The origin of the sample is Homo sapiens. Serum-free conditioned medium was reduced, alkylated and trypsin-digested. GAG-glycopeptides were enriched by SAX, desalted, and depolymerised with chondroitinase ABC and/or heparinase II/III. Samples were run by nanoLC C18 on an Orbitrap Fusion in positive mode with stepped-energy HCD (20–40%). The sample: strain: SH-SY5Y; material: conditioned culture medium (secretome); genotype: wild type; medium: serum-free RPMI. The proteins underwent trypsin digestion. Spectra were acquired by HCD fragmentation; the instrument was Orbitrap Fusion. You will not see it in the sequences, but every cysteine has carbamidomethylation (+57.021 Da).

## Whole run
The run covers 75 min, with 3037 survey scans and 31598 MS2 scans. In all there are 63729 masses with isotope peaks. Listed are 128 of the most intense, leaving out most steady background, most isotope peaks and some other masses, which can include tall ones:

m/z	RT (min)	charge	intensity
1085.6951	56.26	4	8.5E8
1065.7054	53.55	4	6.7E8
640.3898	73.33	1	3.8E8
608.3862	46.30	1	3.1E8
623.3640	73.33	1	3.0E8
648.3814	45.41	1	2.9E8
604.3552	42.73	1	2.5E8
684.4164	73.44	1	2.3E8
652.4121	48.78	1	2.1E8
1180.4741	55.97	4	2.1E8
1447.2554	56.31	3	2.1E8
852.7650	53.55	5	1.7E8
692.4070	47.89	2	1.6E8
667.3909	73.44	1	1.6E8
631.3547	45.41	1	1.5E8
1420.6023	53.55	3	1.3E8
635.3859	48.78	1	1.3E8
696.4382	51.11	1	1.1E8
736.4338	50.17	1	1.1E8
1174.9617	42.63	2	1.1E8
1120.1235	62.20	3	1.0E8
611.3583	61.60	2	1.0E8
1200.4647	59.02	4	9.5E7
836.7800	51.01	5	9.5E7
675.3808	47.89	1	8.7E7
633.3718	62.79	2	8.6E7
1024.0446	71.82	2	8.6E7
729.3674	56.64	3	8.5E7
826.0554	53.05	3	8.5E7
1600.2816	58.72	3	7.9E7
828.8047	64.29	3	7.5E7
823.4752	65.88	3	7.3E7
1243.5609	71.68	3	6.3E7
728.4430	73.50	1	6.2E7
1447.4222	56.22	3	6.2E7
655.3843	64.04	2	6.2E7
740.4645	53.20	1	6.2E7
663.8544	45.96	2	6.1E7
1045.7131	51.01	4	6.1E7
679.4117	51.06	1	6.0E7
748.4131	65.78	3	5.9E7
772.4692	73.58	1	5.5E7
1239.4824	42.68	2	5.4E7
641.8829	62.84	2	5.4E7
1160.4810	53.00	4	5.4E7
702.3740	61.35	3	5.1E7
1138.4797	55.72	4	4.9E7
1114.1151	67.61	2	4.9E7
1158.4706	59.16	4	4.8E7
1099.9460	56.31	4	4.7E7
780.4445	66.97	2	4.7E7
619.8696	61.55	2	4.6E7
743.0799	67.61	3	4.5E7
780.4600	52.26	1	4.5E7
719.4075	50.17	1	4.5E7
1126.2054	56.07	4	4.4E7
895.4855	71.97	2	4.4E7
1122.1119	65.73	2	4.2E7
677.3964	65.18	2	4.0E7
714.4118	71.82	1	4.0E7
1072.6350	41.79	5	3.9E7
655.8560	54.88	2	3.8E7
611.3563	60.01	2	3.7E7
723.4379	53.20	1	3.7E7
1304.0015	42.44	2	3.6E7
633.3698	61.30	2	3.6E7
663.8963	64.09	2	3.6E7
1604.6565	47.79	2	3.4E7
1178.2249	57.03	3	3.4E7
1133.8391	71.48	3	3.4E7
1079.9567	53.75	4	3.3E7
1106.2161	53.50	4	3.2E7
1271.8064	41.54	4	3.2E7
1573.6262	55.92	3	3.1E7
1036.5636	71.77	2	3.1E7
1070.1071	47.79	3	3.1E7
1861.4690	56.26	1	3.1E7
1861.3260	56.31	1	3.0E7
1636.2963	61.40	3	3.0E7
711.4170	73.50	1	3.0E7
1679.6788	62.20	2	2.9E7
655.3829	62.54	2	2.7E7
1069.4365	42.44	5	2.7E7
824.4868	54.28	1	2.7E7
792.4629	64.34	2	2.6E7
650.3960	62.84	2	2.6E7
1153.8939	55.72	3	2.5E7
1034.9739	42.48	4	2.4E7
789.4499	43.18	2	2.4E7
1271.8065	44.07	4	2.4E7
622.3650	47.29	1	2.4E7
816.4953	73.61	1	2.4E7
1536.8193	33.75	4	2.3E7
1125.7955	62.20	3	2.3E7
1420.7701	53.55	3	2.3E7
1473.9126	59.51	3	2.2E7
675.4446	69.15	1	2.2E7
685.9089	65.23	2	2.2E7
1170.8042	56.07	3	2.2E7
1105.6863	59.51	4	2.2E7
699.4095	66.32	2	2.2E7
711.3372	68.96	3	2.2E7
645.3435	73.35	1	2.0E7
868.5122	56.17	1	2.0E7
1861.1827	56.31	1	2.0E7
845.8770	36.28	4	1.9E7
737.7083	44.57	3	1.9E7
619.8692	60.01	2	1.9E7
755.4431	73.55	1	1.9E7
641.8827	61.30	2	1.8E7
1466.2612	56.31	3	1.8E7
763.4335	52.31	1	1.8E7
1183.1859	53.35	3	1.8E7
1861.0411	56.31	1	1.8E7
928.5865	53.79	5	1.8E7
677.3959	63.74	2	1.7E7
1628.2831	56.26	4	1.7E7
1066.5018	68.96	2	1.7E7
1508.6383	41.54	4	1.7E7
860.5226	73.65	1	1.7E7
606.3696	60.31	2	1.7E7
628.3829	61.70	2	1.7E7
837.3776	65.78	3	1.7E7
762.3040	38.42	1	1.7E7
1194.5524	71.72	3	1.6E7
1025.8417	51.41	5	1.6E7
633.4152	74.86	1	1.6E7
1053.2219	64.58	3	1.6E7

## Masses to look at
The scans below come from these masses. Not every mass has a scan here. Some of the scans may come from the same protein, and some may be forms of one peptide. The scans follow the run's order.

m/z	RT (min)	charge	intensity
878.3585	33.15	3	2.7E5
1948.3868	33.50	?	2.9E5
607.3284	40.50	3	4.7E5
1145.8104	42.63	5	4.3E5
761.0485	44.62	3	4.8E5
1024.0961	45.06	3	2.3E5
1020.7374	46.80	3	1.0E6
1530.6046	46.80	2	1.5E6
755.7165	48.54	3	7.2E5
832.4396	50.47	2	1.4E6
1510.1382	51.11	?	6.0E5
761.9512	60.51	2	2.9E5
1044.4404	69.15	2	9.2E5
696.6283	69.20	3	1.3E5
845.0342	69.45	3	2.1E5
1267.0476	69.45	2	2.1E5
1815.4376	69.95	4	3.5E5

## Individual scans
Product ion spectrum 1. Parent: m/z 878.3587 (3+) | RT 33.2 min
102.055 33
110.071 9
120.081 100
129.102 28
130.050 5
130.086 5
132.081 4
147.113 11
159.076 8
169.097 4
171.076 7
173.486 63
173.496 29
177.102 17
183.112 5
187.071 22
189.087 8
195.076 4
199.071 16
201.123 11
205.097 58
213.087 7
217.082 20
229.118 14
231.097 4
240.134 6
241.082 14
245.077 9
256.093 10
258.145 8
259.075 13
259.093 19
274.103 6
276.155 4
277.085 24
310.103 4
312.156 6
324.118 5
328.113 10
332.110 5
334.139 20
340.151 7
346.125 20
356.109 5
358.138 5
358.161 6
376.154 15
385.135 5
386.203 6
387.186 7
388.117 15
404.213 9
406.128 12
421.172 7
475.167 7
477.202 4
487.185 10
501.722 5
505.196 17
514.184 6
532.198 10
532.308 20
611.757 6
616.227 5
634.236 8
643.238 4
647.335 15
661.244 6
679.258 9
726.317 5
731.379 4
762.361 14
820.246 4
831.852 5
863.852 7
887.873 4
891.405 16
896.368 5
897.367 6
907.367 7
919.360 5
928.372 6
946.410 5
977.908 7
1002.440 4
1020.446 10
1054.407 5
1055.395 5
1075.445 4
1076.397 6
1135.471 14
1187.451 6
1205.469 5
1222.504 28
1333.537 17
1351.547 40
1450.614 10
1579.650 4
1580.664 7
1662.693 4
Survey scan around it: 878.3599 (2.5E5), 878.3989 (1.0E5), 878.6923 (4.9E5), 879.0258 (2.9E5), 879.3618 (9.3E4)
Proposed peptide: FGESEEVEM(+15.99)EVESDEEDDKQEK [firm, 99%]
From: Splicing factor 3A subunit 1 (SF3A1, Q15459)
Explained peaks: 102.055 immonium E; 120.081 immonium F; 129.102 y1-H2O; 130.086 y1-NH3; 147.113 y1; 159.076 internal-GE-CO; 177.102 a2; 187.071 internal-GE; 189.087 internal-ES-CO; 199.071 internal-ES-H2O; 201.123 internal-EV-CO; 205.097 b2; 217.082 internal-ES; 229.118 internal-EV; 231.097 internal-EE-CO; 241.082 internal-EE-H2O; 245.077 internal-DE; 256.093 internal-GES-H2O; 258.145 y2-H2O; 259.075 internal-EM(+15.99)-H2O; 259.093 internal-EE; 274.103 internal-GES; 276.155 y2; 277.085 internal-EM(+15.99); 328.113 internal-ESE-H2O; 332.110 internal-ESD; 334.139 b3; 340.151 internal-EEV-H2O; 346.125 internal-ESE; 358.161 internal-EEV; 376.154 internal-VEM(+15.99); 386.203 y3-H2O; 387.186 y3-NH3; 388.117 internal-EM(+15.99)E-H2O; 404.213 y3; 406.128 internal-EM(+15.99)E; 421.172 b4; 475.167 internal-ESEE; 501.722 y8-H2O^2; 505.196 internal-EVEM(+15.99); 532.198 b5-H2O; 532.308 y4; 611.757 y10^2; 647.335 y5; 661.244 b6-H2O; 679.258 b6; 762.361 y6; 831.852 y14-CH4SO^2; 863.852 y14^2; 891.405 y7; 896.368 y15-CH4SO^2; 907.367 b8; 919.360 y15-H2O^2; 928.372 y15^2; 977.908 y16^2; 1002.440 y8-H2O; 1020.446 y8; 1054.407 b9; 1135.471 y9; 1205.469 y10-NH3; 1222.504 y10; 1333.537 y11-H2O; 1351.547 y11; 1450.614 y12; 1579.650 y13; 1580.664 y13 iso1; 1662.693 y14-CH4SO

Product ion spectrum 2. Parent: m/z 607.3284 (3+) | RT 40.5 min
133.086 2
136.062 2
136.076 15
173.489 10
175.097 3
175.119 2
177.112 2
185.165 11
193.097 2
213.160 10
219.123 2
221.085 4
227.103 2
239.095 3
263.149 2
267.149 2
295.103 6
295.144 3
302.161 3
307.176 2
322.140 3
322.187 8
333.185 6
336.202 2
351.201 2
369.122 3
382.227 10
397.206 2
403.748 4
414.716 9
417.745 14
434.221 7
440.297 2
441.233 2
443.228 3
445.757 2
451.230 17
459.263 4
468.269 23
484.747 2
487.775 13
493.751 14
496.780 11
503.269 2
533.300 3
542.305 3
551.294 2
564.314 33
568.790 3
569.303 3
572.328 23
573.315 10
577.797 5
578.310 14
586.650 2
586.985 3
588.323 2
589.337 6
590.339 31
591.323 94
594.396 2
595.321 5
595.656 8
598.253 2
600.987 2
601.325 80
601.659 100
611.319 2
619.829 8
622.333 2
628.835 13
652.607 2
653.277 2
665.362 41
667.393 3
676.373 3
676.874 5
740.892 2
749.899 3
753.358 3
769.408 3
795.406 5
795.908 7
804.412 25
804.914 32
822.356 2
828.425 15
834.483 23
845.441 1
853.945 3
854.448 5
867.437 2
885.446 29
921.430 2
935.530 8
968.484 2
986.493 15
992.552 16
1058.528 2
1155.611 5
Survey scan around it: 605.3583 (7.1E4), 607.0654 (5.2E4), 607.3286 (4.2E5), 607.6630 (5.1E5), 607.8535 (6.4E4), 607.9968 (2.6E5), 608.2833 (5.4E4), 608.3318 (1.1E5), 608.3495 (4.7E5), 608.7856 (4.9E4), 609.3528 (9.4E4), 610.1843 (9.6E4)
Proposed peptide: LVARPEPATGYTLEFR [firm, 99%]
From: Fascin (FSCN1, Q16658)
Explained peaks: 136.076 immonium Y; 175.119 y1; 185.165 a2; 213.160 b2; 227.103 internal-PE; 322.140 internal-TGY; 322.187 y2; 333.185 y5^2; 382.227 b7^2; 414.716 y6^2; 417.745 b8^2; 434.221 y7-H2O^2; 440.297 b4; 443.228 y7^2; 451.230 y3; 459.263 b9-H2O^2; 468.269 b9^2; 484.747 y8-H2O^2; 487.775 b10-H2O^2; 493.751 y8^2; 496.780 b10^2; 564.314 y4; 568.790 y10-H2O^2; 569.303 b11-H2O^2; 577.797 y10^2; 578.310 b11^2; 601.325 prec-H2O^3; 601.659 prec-H2O^3 iso1; 619.829 b12-H2O^2; 628.835 b12^2; 665.362 y5; 676.373 b13-H2O^2; 676.874 b13-H2O^2 iso1; 740.892 b14-H2O^2; 749.899 b14^2; 795.406 y14-H2O^2; 795.908 y14-H2O^2 iso1; 804.412 y14^2; 804.914 y14^2 iso1; 828.425 y6; 834.483 b8; 845.441 y15-NH3^2; 853.945 y15^2; 854.448 y15^2 iso1; 867.437 y7-H2O; 885.446 y7; 935.530 b9; 968.484 y8-H2O; 986.493 y8; 992.552 b10; 1155.611 b11

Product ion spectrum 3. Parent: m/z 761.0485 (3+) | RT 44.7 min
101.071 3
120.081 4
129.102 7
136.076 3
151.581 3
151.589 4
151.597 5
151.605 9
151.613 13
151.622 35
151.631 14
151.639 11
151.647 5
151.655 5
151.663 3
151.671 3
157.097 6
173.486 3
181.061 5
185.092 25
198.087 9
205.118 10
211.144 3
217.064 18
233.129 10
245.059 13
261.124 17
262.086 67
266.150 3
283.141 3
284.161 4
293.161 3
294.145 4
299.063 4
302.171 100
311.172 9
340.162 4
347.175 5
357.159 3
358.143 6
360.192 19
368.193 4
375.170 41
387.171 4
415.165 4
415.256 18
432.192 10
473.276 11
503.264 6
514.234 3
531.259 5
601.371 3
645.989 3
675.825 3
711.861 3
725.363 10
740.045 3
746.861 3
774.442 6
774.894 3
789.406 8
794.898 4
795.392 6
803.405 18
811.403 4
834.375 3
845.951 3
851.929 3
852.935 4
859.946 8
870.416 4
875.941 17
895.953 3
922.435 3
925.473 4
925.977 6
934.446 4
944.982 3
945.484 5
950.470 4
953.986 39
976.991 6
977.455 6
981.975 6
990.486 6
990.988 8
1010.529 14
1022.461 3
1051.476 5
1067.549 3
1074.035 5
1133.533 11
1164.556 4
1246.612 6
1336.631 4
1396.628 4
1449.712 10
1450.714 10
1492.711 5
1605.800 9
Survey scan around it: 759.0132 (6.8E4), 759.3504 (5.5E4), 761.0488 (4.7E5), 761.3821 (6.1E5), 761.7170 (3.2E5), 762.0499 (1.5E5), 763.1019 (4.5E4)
Proposed peptide: M(+15.99)NLGVGAYRDDNGKPYVLPSV [good, 90%]
From: Aspartate aminotransferase, mitochondrial (GOT2, P00505)
Explained peaks: 129.102 internal-GV-CO; 136.076 immonium Y; 157.097 internal-GV; 185.092 internal-PS; 198.087 b2-CH4SO; 205.118 y2; 211.144 internal-LP; 233.129 internal-PY-CO; 245.059 b2-NH3; 261.124 internal-PY; 262.086 b2; 284.161 y3-H2O; 302.171 y3; 311.172 b3-CH4SO; 347.175 a3; 357.159 b3-H2O; 358.143 b3-NH3; 360.192 internal-PYV; 368.193 b4-CH4SO; 375.170 b3; 415.165 b4-NH3; 415.256 y4; 432.192 b4; 473.276 internal-PYVL; 503.264 a5; 514.234 b5-NH3; 531.259 b5; 774.442 y7; 803.405 y14-NH3^2; 875.941 y16^2; 925.473 y17^2; 925.977 y17^2 iso1; 944.982 y18-H2O^2; 945.484 y18-H2O^2 iso1; 953.986 y18^2; 981.975 b18-NH3^2; 990.486 b18^2; 990.988 b18^2 iso1; 1010.529 y19^2; 1067.549 y20^2; 1605.800 y14-NH3

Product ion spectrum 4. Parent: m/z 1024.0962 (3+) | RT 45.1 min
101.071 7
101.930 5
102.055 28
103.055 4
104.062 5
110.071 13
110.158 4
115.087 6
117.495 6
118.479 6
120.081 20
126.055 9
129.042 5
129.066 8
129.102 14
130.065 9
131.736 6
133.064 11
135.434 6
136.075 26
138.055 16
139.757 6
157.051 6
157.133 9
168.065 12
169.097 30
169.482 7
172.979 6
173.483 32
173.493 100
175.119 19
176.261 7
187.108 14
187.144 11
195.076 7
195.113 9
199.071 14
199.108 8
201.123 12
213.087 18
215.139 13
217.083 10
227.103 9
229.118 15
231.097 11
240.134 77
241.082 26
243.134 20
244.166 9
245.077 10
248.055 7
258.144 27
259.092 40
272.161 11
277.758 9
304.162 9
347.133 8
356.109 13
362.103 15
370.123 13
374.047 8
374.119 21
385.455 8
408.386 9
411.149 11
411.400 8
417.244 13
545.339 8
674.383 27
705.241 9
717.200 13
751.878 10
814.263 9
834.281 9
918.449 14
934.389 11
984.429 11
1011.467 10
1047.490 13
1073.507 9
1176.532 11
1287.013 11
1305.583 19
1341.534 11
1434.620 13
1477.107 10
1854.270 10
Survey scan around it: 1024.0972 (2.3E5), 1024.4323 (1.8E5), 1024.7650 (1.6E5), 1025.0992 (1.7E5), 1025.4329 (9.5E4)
Proposed peptide: VSALEEDMDDVESSEEEEEEDEKLER [good, 90%]
From: Pre-mRNA-splicing factor 38A (PRPF38A, Q8NAV1)
Explained peaks: 102.055 immonium E; 169.097 b2-H2O; 175.119 y1; 187.108 b2; 240.134 b3-H2O; 258.144 b3; 272.161 internal-SAL; 304.162 y2; 356.109 internal-EED-H2O; 362.103 internal-DMD; 374.119 internal-EED; 417.244 y3; 545.339 y4; 674.383 y5; 918.449 y7; 1047.490 y8; 1176.532 y9; 1305.583 y10; 1341.534 y22-H2O^2; 1434.620 y11; 1477.107 y25-H2O^2

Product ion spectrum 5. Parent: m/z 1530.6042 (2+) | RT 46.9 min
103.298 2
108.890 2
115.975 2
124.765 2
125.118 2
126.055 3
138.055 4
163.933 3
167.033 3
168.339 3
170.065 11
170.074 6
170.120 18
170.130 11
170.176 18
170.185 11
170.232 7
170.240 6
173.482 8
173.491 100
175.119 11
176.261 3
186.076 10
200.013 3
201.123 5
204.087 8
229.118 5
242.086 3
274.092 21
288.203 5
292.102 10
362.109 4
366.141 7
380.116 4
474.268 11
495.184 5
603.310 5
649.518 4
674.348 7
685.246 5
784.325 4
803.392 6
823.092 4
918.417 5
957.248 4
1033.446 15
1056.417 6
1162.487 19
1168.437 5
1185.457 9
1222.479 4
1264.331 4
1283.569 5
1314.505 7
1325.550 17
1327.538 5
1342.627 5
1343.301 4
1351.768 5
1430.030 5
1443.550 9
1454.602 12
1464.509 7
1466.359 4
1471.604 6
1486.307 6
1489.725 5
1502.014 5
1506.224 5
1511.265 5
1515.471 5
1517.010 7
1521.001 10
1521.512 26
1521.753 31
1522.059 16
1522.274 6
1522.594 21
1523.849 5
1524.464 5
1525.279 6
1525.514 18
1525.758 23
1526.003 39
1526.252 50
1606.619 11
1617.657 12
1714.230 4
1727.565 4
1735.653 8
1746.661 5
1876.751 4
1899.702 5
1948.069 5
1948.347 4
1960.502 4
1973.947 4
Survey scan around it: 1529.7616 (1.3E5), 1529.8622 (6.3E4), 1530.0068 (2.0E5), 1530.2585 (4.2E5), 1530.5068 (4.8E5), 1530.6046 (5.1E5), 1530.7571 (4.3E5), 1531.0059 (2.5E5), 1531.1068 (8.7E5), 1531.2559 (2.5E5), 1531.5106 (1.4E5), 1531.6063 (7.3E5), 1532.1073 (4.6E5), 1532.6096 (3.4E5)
Proposed peptide: YNEYDEELEEEYEYEDDEAEGEIR [firm, 99%]
From: Transcription elongation factor SPT6 (SUPT6H, Q7KZ85)
Explained peaks: 175.119 y1; 288.203 y2; 474.268 y4; 603.310 y5; 674.348 y6; 685.246 b5; 803.392 y7; 918.417 y8; 1033.446 y9; 1056.417 b8; 1162.487 y10; 1168.437 b9-NH3; 1185.457 b9; 1314.505 b10; 1325.550 y11; 1327.538 y21^2; 1443.550 b11; 1454.602 y12; 1606.619 b12; 1617.657 y13; 1735.653 b13

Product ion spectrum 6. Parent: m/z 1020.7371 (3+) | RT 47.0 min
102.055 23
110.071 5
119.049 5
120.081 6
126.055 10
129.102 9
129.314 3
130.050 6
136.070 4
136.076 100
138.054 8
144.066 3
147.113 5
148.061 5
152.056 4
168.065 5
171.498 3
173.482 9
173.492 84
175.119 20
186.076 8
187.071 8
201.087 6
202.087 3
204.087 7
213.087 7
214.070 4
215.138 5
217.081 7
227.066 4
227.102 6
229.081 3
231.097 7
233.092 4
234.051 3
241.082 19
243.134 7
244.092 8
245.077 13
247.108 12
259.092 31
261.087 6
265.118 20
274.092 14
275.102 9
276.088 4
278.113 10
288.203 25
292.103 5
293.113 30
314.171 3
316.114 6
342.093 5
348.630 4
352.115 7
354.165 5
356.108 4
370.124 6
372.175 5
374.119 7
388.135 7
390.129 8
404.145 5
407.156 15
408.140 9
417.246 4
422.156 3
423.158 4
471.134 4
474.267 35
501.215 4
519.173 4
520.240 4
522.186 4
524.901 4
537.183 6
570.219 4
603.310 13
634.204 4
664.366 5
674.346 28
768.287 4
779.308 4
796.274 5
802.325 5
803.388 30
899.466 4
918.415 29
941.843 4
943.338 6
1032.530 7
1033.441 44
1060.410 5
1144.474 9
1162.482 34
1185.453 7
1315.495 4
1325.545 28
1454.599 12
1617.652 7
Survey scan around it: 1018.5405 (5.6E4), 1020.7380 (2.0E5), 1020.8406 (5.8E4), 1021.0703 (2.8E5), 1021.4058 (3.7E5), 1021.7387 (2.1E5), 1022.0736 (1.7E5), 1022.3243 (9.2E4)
The same neutral mass as scan 5, at another charge and at about the same time. Recurring here: scan 5's y6, y7, y8, y9, y10, y11, y12 and y13.
Proposed peptide: YNEYDEELEEEYEYEDDEAEGEIR [firm, 99%]
From: Transcription elongation factor SPT6 (SUPT6H, Q7KZ85)
Explained peaks: 102.055 immonium E; 136.076 immonium Y; 175.119 y1; 187.071 internal-EG; 201.087 internal-EA; 215.138 internal-EL-CO; 217.081 internal-DE-CO; 227.066 internal-DE-H2O; 231.097 internal-EE-CO; 241.082 internal-EE-H2O; 243.134 internal-EL; 244.092 internal-NE; 245.077 internal-DE; 259.092 internal-EE; 261.087 b2-NH3; 265.118 internal-EY-CO; 275.102 internal-EY-H2O; 278.113 b2; 288.203 y2; 293.113 internal-EY; 316.114 internal-DEA; 354.165 internal-EEL-H2O; 356.108 internal-DEE-H2O; 370.124 internal-EEE-H2O; 372.175 internal-EEL; 374.119 internal-DEE; 388.135 internal-EEE; 390.129 b3-NH3; 404.145 internal-EEY-H2O; 407.156 b3; 408.140 internal-EYD; 417.246 y3; 422.156 internal-EEY; 474.267 y4; 522.186 internal-NEYD; 537.183 internal-EYDE; 570.219 b4; 603.310 y5; 674.346 y6; 796.274 b6-H2O; 803.388 y7; 918.415 y8; 943.338 b7; 1033.441 y9; 1144.474 y10-H2O; 1162.482 y10; 1185.453 b9; 1325.545 y11; 1454.599 y12; 1617.652 y13

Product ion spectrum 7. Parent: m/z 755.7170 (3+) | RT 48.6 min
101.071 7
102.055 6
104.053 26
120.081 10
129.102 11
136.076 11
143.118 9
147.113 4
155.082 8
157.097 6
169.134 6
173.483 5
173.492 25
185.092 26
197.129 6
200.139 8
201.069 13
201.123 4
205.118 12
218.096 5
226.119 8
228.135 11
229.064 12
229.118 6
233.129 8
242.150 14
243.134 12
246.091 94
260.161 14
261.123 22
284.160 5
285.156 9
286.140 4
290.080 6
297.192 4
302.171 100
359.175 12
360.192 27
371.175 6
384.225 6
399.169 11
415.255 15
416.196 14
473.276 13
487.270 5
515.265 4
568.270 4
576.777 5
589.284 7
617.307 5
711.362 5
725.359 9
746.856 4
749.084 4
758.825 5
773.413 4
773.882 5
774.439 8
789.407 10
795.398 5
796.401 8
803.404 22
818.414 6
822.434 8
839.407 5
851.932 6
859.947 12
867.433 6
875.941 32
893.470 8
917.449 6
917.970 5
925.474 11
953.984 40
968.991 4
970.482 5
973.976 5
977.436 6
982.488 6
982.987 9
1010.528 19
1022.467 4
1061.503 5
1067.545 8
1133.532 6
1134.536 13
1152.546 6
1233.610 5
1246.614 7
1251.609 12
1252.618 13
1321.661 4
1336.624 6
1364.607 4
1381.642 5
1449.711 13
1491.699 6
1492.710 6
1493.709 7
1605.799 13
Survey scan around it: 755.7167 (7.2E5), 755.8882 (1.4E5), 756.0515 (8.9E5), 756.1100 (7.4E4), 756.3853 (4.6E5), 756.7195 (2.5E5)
Against scan 3, the neutral mass is about 15.99 Da lighter. The peaks in common include that scan's y3, y4, y7, y16^2, y17^2, y18^2, y19^2 and y20^2. Shifted by that mass, divided by the ion's charge: that scan's b2 to 246.091, b3 to 359.175, b4 to 416.196, b5 to 515.265, b18^2 to 982.488.
Proposed peptide: MNLGVGAYRDDNGKPYVLPSV [good, 90%]
From: Aspartate aminotransferase, mitochondrial (GOT2, P00505)
Explained peaks: 104.053 immonium M; 129.102 internal-GV-CO; 136.076 immonium Y; 157.097 internal-GV; 185.092 internal-PS; 200.139 internal-NL-CO; 205.118 y2; 218.096 a2; 228.135 internal-NL; 229.064 b2-NH3; 233.129 internal-PY-CO; 246.091 b2; 261.123 internal-PY; 284.160 y3-H2O; 285.156 internal-NLG; 302.171 y3; 359.175 b3; 360.192 internal-PYV; 384.225 internal-NLGV; 399.169 b4-NH3; 415.255 y4; 416.196 b4; 473.276 internal-PYVL; 487.270 a5; 515.265 b5; 774.439 y7; 803.404 y14-NH3^2; 867.433 y16-NH3^2; 875.941 y16^2; 925.474 y17^2; 953.984 y18^2; 973.976 b18-NH3^2; 982.488 b18^2; 982.987 b18^2 iso1; 1010.528 y19^2; 1067.545 y20^2; 1491.699 b14; 1492.710 b14 iso1; 1493.709 b14 iso2; 1605.799 y14-NH3

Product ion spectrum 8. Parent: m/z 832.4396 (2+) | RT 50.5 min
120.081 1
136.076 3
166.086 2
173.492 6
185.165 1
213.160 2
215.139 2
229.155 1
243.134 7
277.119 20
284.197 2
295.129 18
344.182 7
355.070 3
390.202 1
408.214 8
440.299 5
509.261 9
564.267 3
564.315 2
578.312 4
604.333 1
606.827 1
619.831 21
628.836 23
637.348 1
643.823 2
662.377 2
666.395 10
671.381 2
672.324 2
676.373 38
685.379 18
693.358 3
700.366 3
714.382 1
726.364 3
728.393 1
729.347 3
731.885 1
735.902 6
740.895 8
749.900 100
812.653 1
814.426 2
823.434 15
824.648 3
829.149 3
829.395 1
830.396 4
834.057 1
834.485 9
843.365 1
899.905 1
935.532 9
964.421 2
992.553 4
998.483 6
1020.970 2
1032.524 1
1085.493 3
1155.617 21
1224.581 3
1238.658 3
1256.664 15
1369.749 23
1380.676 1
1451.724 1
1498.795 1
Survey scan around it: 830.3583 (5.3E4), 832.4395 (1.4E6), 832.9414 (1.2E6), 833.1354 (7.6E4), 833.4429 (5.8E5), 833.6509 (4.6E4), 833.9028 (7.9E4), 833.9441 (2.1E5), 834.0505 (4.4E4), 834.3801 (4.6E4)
Against scan 2, this peptide measures about 156.10 Da lighter. Shared peaks include that scan's b4, b8, b9, b10, b11, b11^2, b12^2 and b14^2. Shifted by that mass: that scan's y2 to 166.086 (y1 here), y3 to 295.129 (y2 here), y4 to 408.214 (y3 here), y5 to 509.261 (y4 here), y6 to 672.324 (y5 here).
Proposed peptide: LVARPEPATGYTLEF [firm, 99%]
From: Fascin (FSCN1, Q16658)
Explained peaks: 120.081 immonium F; 136.076 immonium Y; 166.086 y1; 185.165 a2; 213.160 b2; 215.139 internal-TL; 243.134 internal-LE; 277.119 y2-H2O; 284.197 b3; 295.129 y2; 344.182 internal-TLE; 390.202 y3-H2O; 408.214 y3; 440.299 b4; 509.261 y4; 578.312 b11^2; 619.831 b12-H2O^2; 628.836 b12^2; 666.395 b6; 672.324 y5; 676.373 b13-H2O^2; 685.379 b13^2; 726.364 y13^2; 729.347 y6; 740.895 b14-H2O^2; 749.900 b14^2; 823.434 prec-H2O^2; 830.396 y7; 834.485 b8; 935.532 b9; 992.553 b10; 998.483 y9; 1155.617 b11; 1224.581 y11; 1238.658 b12-H2O; 1256.664 b12; 1369.749 b13; 1380.676 y12; 1451.724 y13; 1498.795 b14

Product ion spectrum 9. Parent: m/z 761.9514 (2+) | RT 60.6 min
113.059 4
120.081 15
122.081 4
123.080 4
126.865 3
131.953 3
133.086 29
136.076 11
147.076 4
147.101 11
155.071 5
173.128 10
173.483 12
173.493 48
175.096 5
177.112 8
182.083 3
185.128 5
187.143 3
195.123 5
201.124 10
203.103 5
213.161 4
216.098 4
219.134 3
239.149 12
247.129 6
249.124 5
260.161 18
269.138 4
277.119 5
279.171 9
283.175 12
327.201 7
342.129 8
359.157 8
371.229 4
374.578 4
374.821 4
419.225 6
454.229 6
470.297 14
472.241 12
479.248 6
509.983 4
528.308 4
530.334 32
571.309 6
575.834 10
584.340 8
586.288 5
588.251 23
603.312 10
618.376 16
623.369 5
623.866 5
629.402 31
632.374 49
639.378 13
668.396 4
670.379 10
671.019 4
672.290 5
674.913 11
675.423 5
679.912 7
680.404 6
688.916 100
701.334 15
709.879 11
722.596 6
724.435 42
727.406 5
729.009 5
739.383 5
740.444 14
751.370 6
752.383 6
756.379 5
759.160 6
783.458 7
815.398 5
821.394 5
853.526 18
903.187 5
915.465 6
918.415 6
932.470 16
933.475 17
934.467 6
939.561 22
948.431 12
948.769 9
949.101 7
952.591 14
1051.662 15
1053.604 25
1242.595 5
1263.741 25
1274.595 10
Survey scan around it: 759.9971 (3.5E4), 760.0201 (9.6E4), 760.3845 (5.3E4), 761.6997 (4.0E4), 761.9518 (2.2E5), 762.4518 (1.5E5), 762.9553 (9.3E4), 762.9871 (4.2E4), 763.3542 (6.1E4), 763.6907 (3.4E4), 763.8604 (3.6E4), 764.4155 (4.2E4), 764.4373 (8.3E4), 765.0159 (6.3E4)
Proposed peptide: GDSVIVVLRNPLIAG [firm, 99%]
From: Small nuclear ribonucleoprotein Sm D2 (SNRPD2, P62316)
Explained peaks: 147.076 y2; 185.128 internal-IA; 213.161 internal-VI; 260.161 y3; 359.157 b4; 454.229 b5-H2O; 470.297 y5; 472.241 b5; 571.309 b6; 575.834 b11^2; 584.340 y6; 623.369 b12-H2O^2; 623.866 b12-NH3^2; 632.374 b12^2; 670.379 b7; 679.912 b13-H2O^2; 680.404 b13-NH3^2; 688.916 b13^2; 724.435 b14^2; 740.444 y7; 783.458 b8; 853.526 y8; 939.561 b9; 952.591 y9; 1051.662 y10; 1053.604 b10; 1263.741 b12

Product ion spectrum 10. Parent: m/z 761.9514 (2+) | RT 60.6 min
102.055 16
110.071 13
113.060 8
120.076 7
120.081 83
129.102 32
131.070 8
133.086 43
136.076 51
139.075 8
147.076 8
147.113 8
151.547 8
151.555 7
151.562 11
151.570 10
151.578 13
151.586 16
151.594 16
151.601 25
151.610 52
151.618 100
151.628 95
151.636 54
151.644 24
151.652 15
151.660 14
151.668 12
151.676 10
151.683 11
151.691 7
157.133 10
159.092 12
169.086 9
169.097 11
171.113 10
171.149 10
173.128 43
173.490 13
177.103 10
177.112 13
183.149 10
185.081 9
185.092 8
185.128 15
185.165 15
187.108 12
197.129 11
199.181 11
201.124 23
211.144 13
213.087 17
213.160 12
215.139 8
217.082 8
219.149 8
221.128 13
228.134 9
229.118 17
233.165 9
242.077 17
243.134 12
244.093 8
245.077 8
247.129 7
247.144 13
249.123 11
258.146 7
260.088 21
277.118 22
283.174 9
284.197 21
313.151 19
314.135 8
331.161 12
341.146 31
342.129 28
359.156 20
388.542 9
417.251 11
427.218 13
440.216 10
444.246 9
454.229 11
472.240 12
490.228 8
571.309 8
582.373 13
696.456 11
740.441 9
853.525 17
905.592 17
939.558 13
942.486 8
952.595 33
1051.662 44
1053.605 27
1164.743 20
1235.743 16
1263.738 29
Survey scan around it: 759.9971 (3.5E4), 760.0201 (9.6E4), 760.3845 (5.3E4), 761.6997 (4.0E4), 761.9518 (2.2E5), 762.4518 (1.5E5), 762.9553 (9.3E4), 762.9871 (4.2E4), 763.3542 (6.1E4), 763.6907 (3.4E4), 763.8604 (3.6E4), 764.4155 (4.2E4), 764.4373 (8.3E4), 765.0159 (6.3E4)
The same precursor as scan 9 and at about the same time. Shared peaks include that scan's b9, b10, b12, y2, y7, y8, y9 and y10.
Proposed peptide: GDSVIVVLRNPLIAG [firm, 99%]
From: Small nuclear ribonucleoprotein Sm D2 (SNRPD2, P62316)
Explained peaks: 147.076 y2; 242.077 b3-H2O; 260.088 b3; 331.161 a4; 341.146 b4-H2O; 359.156 b4; 444.246 a5; 454.229 b5-H2O; 472.240 b5; 571.309 b6; 740.441 y7; 853.525 y8; 939.558 b9; 952.595 y9; 1051.662 y10; 1053.605 b10; 1164.743 y11; 1235.743 a12; 1263.738 b12

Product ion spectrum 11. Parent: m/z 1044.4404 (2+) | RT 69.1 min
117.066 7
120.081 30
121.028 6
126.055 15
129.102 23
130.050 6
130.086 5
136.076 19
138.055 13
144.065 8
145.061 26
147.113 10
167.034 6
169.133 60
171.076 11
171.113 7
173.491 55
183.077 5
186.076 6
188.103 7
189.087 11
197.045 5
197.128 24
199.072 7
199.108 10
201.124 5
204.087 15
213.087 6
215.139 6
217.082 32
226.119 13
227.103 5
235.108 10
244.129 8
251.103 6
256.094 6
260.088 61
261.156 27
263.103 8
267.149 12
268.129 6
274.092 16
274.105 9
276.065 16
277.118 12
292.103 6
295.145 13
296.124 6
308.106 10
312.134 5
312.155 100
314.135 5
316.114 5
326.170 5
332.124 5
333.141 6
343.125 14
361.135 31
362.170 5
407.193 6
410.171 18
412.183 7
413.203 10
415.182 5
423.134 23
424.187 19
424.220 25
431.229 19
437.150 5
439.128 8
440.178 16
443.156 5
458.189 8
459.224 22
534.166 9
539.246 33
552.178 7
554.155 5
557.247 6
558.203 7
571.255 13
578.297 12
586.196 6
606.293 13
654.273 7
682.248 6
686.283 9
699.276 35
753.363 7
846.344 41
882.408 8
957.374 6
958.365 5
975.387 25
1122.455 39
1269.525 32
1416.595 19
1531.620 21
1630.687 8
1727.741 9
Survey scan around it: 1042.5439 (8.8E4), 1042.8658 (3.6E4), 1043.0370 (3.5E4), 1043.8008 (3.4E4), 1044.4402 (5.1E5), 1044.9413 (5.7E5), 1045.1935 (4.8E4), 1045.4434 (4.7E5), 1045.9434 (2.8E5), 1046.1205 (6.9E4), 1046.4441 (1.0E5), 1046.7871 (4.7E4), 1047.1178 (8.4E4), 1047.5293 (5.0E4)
Proposed peptide: SGDTPVDFFFEFCDYNK [firm, 99%]
From: Fascin (FSCN1, Q16658)
Explained peaks: 117.066 a2; 120.081 immonium F; 129.102 y1-H2O; 130.086 y1-NH3; 136.076 immonium Y; 145.061 b2; 147.113 y1; 169.133 internal-PV-CO; 171.113 internal-TP-CO; 189.087 internal-DT-CO; 197.128 internal-PV; 199.072 internal-DT-H2O; 199.108 internal-TP; 217.082 internal-DT; 235.108 internal-DF-CO; 244.129 y2-NH3; 256.094 internal-GDT-H2O; 260.088 b3; 261.156 y2; 263.103 internal-DF; 267.149 internal-FF-CO; 274.105 internal-GDT; 276.065 internal-CD; 277.118 internal-FE; 295.145 internal-FF; 296.124 internal-DTP-H2O; 308.106 internal-FC; 312.155 internal-PVD; 314.135 internal-DTP; 333.141 a4; 343.125 b4-H2O; 361.135 b4; 362.170 internal-VDF; 407.193 y3-NH3; 410.171 internal-DFF; 413.203 internal-DTPV; 423.134 internal-FCD; 424.187 internal-FFE; 424.220 y3; 437.150 internal-EFC; 439.128 internal-CDY; 440.178 b5-H2O; 458.189 b5; 459.224 internal-PVDF; 539.246 y4; 552.178 internal-EFCD; 571.255 internal-FFFE; 586.196 internal-FCDY; 606.293 internal-PVDFF; 654.273 b7-H2O; 682.248 y5-NH3; 699.276 y5; 753.363 internal-PVDFFF; 846.344 y6; 957.374 y7-H2O; 958.365 y7-NH3; 975.387 y7; 1122.455 y8; 1269.525 y9; 1416.595 y10; 1531.620 y11; 1630.687 y12; 1727.741 y13

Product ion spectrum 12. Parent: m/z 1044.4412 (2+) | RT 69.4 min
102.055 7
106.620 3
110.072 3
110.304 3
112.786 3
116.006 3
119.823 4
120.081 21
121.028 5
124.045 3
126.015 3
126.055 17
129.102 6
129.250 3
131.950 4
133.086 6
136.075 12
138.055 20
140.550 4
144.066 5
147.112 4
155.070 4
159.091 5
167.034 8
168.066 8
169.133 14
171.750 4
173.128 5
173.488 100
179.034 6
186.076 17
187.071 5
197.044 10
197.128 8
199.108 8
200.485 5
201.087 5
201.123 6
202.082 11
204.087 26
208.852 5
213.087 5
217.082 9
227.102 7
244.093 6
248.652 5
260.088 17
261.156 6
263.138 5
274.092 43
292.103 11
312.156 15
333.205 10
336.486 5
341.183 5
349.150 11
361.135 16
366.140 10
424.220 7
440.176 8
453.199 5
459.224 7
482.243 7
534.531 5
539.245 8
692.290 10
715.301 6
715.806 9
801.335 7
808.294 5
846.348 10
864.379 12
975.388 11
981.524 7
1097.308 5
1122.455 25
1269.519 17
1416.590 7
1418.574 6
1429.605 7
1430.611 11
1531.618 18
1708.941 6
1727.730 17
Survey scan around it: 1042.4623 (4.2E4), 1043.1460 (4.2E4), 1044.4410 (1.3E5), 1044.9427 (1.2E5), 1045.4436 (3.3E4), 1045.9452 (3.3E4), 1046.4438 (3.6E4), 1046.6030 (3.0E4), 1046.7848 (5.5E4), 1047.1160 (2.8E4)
The same precursor as scan 11 and at about the same time. The peaks in common include scan 11's y4, y6, y7, y8, y9, y10, y11 and y13.
Proposed peptide: SGDTPVDFFFEFCDYNK [firm, 99%]
From: Fascin (FSCN1, Q16658)
Explained peaks: 102.055 immonium E; 120.081 immonium F; 129.102 y1-H2O; 136.075 immonium Y; 147.112 y1; 260.088 b3; 261.156 y2; 312.156 internal-PVD; 361.135 b4; 424.220 y3; 440.176 b5-H2O; 459.224 internal-PVDF; 539.245 y4; 801.335 b8-H2O; 846.348 y6; 864.379 y13^2; 975.388 y7; 1122.455 y8; 1269.519 y9; 1416.590 y10; 1531.618 y11; 1727.730 y13

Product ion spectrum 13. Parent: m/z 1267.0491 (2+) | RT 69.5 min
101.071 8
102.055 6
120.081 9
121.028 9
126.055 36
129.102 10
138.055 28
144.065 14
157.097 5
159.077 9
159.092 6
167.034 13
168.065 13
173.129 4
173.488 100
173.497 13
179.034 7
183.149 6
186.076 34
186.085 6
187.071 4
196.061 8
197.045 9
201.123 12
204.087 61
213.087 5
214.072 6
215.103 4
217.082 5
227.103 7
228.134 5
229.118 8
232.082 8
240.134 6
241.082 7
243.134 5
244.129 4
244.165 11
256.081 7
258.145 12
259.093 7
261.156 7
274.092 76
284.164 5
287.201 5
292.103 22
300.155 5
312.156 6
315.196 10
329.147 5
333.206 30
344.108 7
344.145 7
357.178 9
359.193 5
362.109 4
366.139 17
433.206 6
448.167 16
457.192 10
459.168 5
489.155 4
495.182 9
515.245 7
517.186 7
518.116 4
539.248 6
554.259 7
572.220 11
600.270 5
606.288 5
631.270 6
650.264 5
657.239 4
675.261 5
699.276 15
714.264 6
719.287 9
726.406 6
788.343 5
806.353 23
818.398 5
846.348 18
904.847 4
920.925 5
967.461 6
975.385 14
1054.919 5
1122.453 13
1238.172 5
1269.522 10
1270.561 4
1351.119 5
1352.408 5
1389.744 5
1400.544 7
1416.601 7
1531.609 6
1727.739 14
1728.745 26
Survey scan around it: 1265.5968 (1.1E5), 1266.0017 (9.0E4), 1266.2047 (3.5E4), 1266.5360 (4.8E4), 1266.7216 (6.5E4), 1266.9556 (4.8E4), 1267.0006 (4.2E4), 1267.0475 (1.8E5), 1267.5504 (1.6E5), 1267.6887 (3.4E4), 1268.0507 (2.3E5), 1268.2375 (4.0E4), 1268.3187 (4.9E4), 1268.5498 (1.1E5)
Relative to scan 12, this peptide measures about 445.22 Da heavier. The peaks in common include scan 12's y4, y6, y7, y8, y9, y10, y11 and y13. Moved by the same mass: scan 12's b4 to 806.353 (b9 here).
Proposed peptide: SAVTSSGDTPVDFFFEFCDYNK [firm, 99%]
From: Fascin (FSCN1, Q16658)
Explained peaks: 102.055 immonium E; 120.081 immonium F; 129.102 y1-H2O; 159.077 b2; 240.134 b3-H2O; 244.129 y2-NH3; 258.145 b3; 261.156 y2; 359.193 b4; 515.245 b6-H2O; 539.248 y4; 699.276 y5; 788.343 b9-H2O; 806.353 b9; 846.348 y6; 975.385 y7; 1122.453 y8; 1269.522 y9; 1416.601 y10; 1531.609 y11; 1727.739 y13; 1728.745 y13 iso1

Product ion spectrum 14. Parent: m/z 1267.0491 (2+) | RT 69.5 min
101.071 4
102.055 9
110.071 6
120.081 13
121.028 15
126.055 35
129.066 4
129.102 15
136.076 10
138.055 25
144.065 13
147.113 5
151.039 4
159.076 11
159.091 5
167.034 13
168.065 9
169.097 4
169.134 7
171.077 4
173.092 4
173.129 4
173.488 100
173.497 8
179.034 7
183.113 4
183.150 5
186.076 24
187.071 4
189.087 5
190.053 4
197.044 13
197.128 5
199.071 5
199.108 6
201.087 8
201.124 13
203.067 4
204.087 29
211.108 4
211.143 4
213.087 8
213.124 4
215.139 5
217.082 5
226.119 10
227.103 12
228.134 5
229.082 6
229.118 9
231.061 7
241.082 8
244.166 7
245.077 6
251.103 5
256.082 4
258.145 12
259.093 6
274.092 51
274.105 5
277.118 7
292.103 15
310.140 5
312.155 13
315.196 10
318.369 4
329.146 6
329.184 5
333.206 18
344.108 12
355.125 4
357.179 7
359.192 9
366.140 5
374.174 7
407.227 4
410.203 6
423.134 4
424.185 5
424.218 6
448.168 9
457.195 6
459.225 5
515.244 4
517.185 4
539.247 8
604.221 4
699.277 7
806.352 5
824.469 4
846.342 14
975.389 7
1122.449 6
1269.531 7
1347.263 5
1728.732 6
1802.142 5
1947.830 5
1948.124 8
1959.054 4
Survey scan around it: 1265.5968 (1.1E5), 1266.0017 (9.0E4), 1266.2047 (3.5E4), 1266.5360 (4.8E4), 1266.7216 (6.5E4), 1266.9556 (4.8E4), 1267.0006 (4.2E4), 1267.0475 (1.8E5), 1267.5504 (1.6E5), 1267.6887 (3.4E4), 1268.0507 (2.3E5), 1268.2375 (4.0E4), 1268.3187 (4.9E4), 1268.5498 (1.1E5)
Same precursor as scan 13 and at about the same time. Shared peaks include that scan's b4, b9, y4, y5, y6, y7, y8 and y9.
Proposed peptide: SAVTSSGDTPVDFFFEFCDYNK [good, 90%]
From: Fascin (FSCN1, Q16658)
Explained peaks: 102.055 immonium E; 120.081 immonium F; 129.102 y1-H2O; 136.076 immonium Y; 147.113 y1; 159.076 b2; 258.145 b3; 359.192 b4; 424.218 y3; 515.244 b6-H2O; 539.247 y4; 699.277 y5; 806.352 b9; 846.342 y6; 975.389 y7; 1122.449 y8; 1269.531 y9

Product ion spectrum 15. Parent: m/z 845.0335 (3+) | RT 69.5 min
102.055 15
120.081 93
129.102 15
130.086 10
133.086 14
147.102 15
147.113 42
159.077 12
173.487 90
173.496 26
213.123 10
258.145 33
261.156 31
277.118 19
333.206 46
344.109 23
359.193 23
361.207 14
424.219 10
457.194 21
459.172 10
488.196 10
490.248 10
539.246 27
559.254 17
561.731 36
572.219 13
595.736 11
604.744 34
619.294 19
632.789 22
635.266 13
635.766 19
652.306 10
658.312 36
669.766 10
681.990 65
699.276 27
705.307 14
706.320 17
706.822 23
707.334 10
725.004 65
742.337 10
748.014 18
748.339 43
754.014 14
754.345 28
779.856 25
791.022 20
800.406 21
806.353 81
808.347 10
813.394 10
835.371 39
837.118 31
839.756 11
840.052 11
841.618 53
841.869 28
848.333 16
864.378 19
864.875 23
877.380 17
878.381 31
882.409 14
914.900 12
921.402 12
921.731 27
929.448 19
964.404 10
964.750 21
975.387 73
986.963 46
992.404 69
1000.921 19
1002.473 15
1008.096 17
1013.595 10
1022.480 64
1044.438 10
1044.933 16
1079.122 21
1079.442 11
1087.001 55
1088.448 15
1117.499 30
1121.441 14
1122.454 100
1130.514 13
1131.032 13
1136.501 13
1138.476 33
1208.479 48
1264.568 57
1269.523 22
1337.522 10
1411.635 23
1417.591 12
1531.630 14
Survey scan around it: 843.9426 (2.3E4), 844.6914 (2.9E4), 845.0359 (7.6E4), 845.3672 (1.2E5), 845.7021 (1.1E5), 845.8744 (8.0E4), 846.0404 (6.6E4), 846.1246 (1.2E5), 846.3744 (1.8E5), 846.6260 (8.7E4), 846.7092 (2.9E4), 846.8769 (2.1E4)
The same neutral mass as scan 13, at another charge and at about the same time. Recurring here: scan 13's b9, y2, y4, y5, y7, y8, y9 and y11.
Proposed peptide: SAVTSSGDTPVDFFFEFCDYNK [firm, 99%]
From: Fascin (FSCN1, Q16658)
Explained peaks: 102.055 immonium E; 120.081 immonium F; 129.102 y1-H2O; 130.086 y1-NH3; 147.113 y1; 159.077 b2; 258.145 b3; 261.156 y2; 359.193 b4; 424.219 y3; 488.196 y7^2; 539.246 y4; 561.731 y8^2; 635.266 y9^2; 635.766 y9^2 iso1; 699.276 y5; 705.307 b8; 806.353 b9; 864.378 y13^2; 864.875 y13^2 iso1; 914.900 y14^2; 975.387 y7; 992.404 y16-NH3^2; 1000.921 y16^2; 1002.473 b11; 1044.438 y17^2; 1044.933 y17^2 iso1; 1079.442 y18-NH3^2; 1117.499 b12; 1122.454 y8; 1138.476 y19^2; 1264.568 b13; 1269.523 y9; 1411.635 b14; 1531.630 y11

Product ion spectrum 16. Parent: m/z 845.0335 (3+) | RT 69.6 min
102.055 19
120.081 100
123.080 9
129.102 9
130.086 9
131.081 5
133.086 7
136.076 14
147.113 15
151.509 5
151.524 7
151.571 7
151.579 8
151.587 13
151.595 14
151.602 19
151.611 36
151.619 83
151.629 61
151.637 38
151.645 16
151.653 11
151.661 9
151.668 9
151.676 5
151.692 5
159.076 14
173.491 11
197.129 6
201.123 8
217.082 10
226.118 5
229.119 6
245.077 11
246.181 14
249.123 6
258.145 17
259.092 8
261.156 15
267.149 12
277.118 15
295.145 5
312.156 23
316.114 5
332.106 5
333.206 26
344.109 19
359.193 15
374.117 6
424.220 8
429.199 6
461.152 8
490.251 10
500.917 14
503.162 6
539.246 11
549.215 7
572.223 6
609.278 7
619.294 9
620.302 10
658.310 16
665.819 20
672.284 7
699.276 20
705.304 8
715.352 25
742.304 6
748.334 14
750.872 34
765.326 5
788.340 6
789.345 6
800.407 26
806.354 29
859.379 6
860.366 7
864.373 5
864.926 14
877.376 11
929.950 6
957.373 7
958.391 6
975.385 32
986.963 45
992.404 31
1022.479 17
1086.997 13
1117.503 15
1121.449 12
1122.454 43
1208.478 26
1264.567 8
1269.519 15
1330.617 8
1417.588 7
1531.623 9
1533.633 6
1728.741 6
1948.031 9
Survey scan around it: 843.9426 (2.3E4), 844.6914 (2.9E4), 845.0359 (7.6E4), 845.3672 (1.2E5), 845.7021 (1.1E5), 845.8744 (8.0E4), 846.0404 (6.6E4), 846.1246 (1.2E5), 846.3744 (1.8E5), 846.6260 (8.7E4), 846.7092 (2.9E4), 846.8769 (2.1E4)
The same precursor as scan 15 and at about the same time. Recurring here: scan 15's y3, y4, y5, y7, y8, y9, y11 and y13^2.
Proposed peptide: SAVTSSGDTPVDFFFEFCDYNK [firm, 99%]
From: Fascin (FSCN1, Q16658)
Explained peaks: 102.055 immonium E; 120.081 immonium F; 129.102 y1-H2O; 130.086 y1-NH3; 131.081 y2^2; 136.076 immonium Y; 147.113 y1; 159.076 b2; 258.145 b3; 261.156 y2; 312.156 internal-PVD; 359.193 b4; 424.220 y3; 539.246 y4; 699.276 y5; 705.304 b8; 788.340 b9-H2O; 789.345 b9-H2O iso1; 806.354 b9; 864.373 y13^2; 957.373 y7-H2O; 975.385 y7; 992.404 y16-NH3^2; 1117.503 b12; 1122.454 y8; 1264.567 b13; 1269.519 y9; 1531.623 y11

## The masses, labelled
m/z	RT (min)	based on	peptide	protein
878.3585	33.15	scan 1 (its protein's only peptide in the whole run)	FGESEEVEM(+15.99)EVESDEEDDKQEK	SF3A1 (rests on one peptide)
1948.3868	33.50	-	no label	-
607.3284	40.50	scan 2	LVARPEPATGYTLEFR	FSCN1
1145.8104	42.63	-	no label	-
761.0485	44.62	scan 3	M(+15.99)NLGVGAYRDDNGKPYVLPSV	GOT2
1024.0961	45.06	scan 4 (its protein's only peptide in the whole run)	VSALEEDMDDVESSEEEEEEDEKLER	PRPF38A (rests on one peptide)
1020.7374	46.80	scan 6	YNEYDEELEEEYEYEDDEAEGEIR	SUPT6H
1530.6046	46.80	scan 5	YNEYDEELEEEYEYEDDEAEGEIR	SUPT6H
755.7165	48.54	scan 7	MNLGVGAYRDDNGKPYVLPSV	GOT2
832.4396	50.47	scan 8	LVARPEPATGYTLEF	FSCN1
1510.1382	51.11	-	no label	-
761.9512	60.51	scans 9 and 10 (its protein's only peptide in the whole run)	GDSVIVVLRNPLIAG	SNRPD2 (rests on one peptide)
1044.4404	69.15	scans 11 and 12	SGDTPVDFFFEFCDYNK	FSCN1
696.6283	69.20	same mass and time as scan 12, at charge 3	SGDTPVDFFFEFCDYNK	FSCN1
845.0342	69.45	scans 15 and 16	SAVTSSGDTPVDFFFEFCDYNK	FSCN1
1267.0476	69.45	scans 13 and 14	SAVTSSGDTPVDFFFEFCDYNK	FSCN1
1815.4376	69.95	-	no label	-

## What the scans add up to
- Scans 2, 8, 11, 12, 13, 14, 15 and 16: 4 peptides of Fascin (FSCN1, Q16658). These scans cover residues 202-217 and 439-460 of its 493 residues.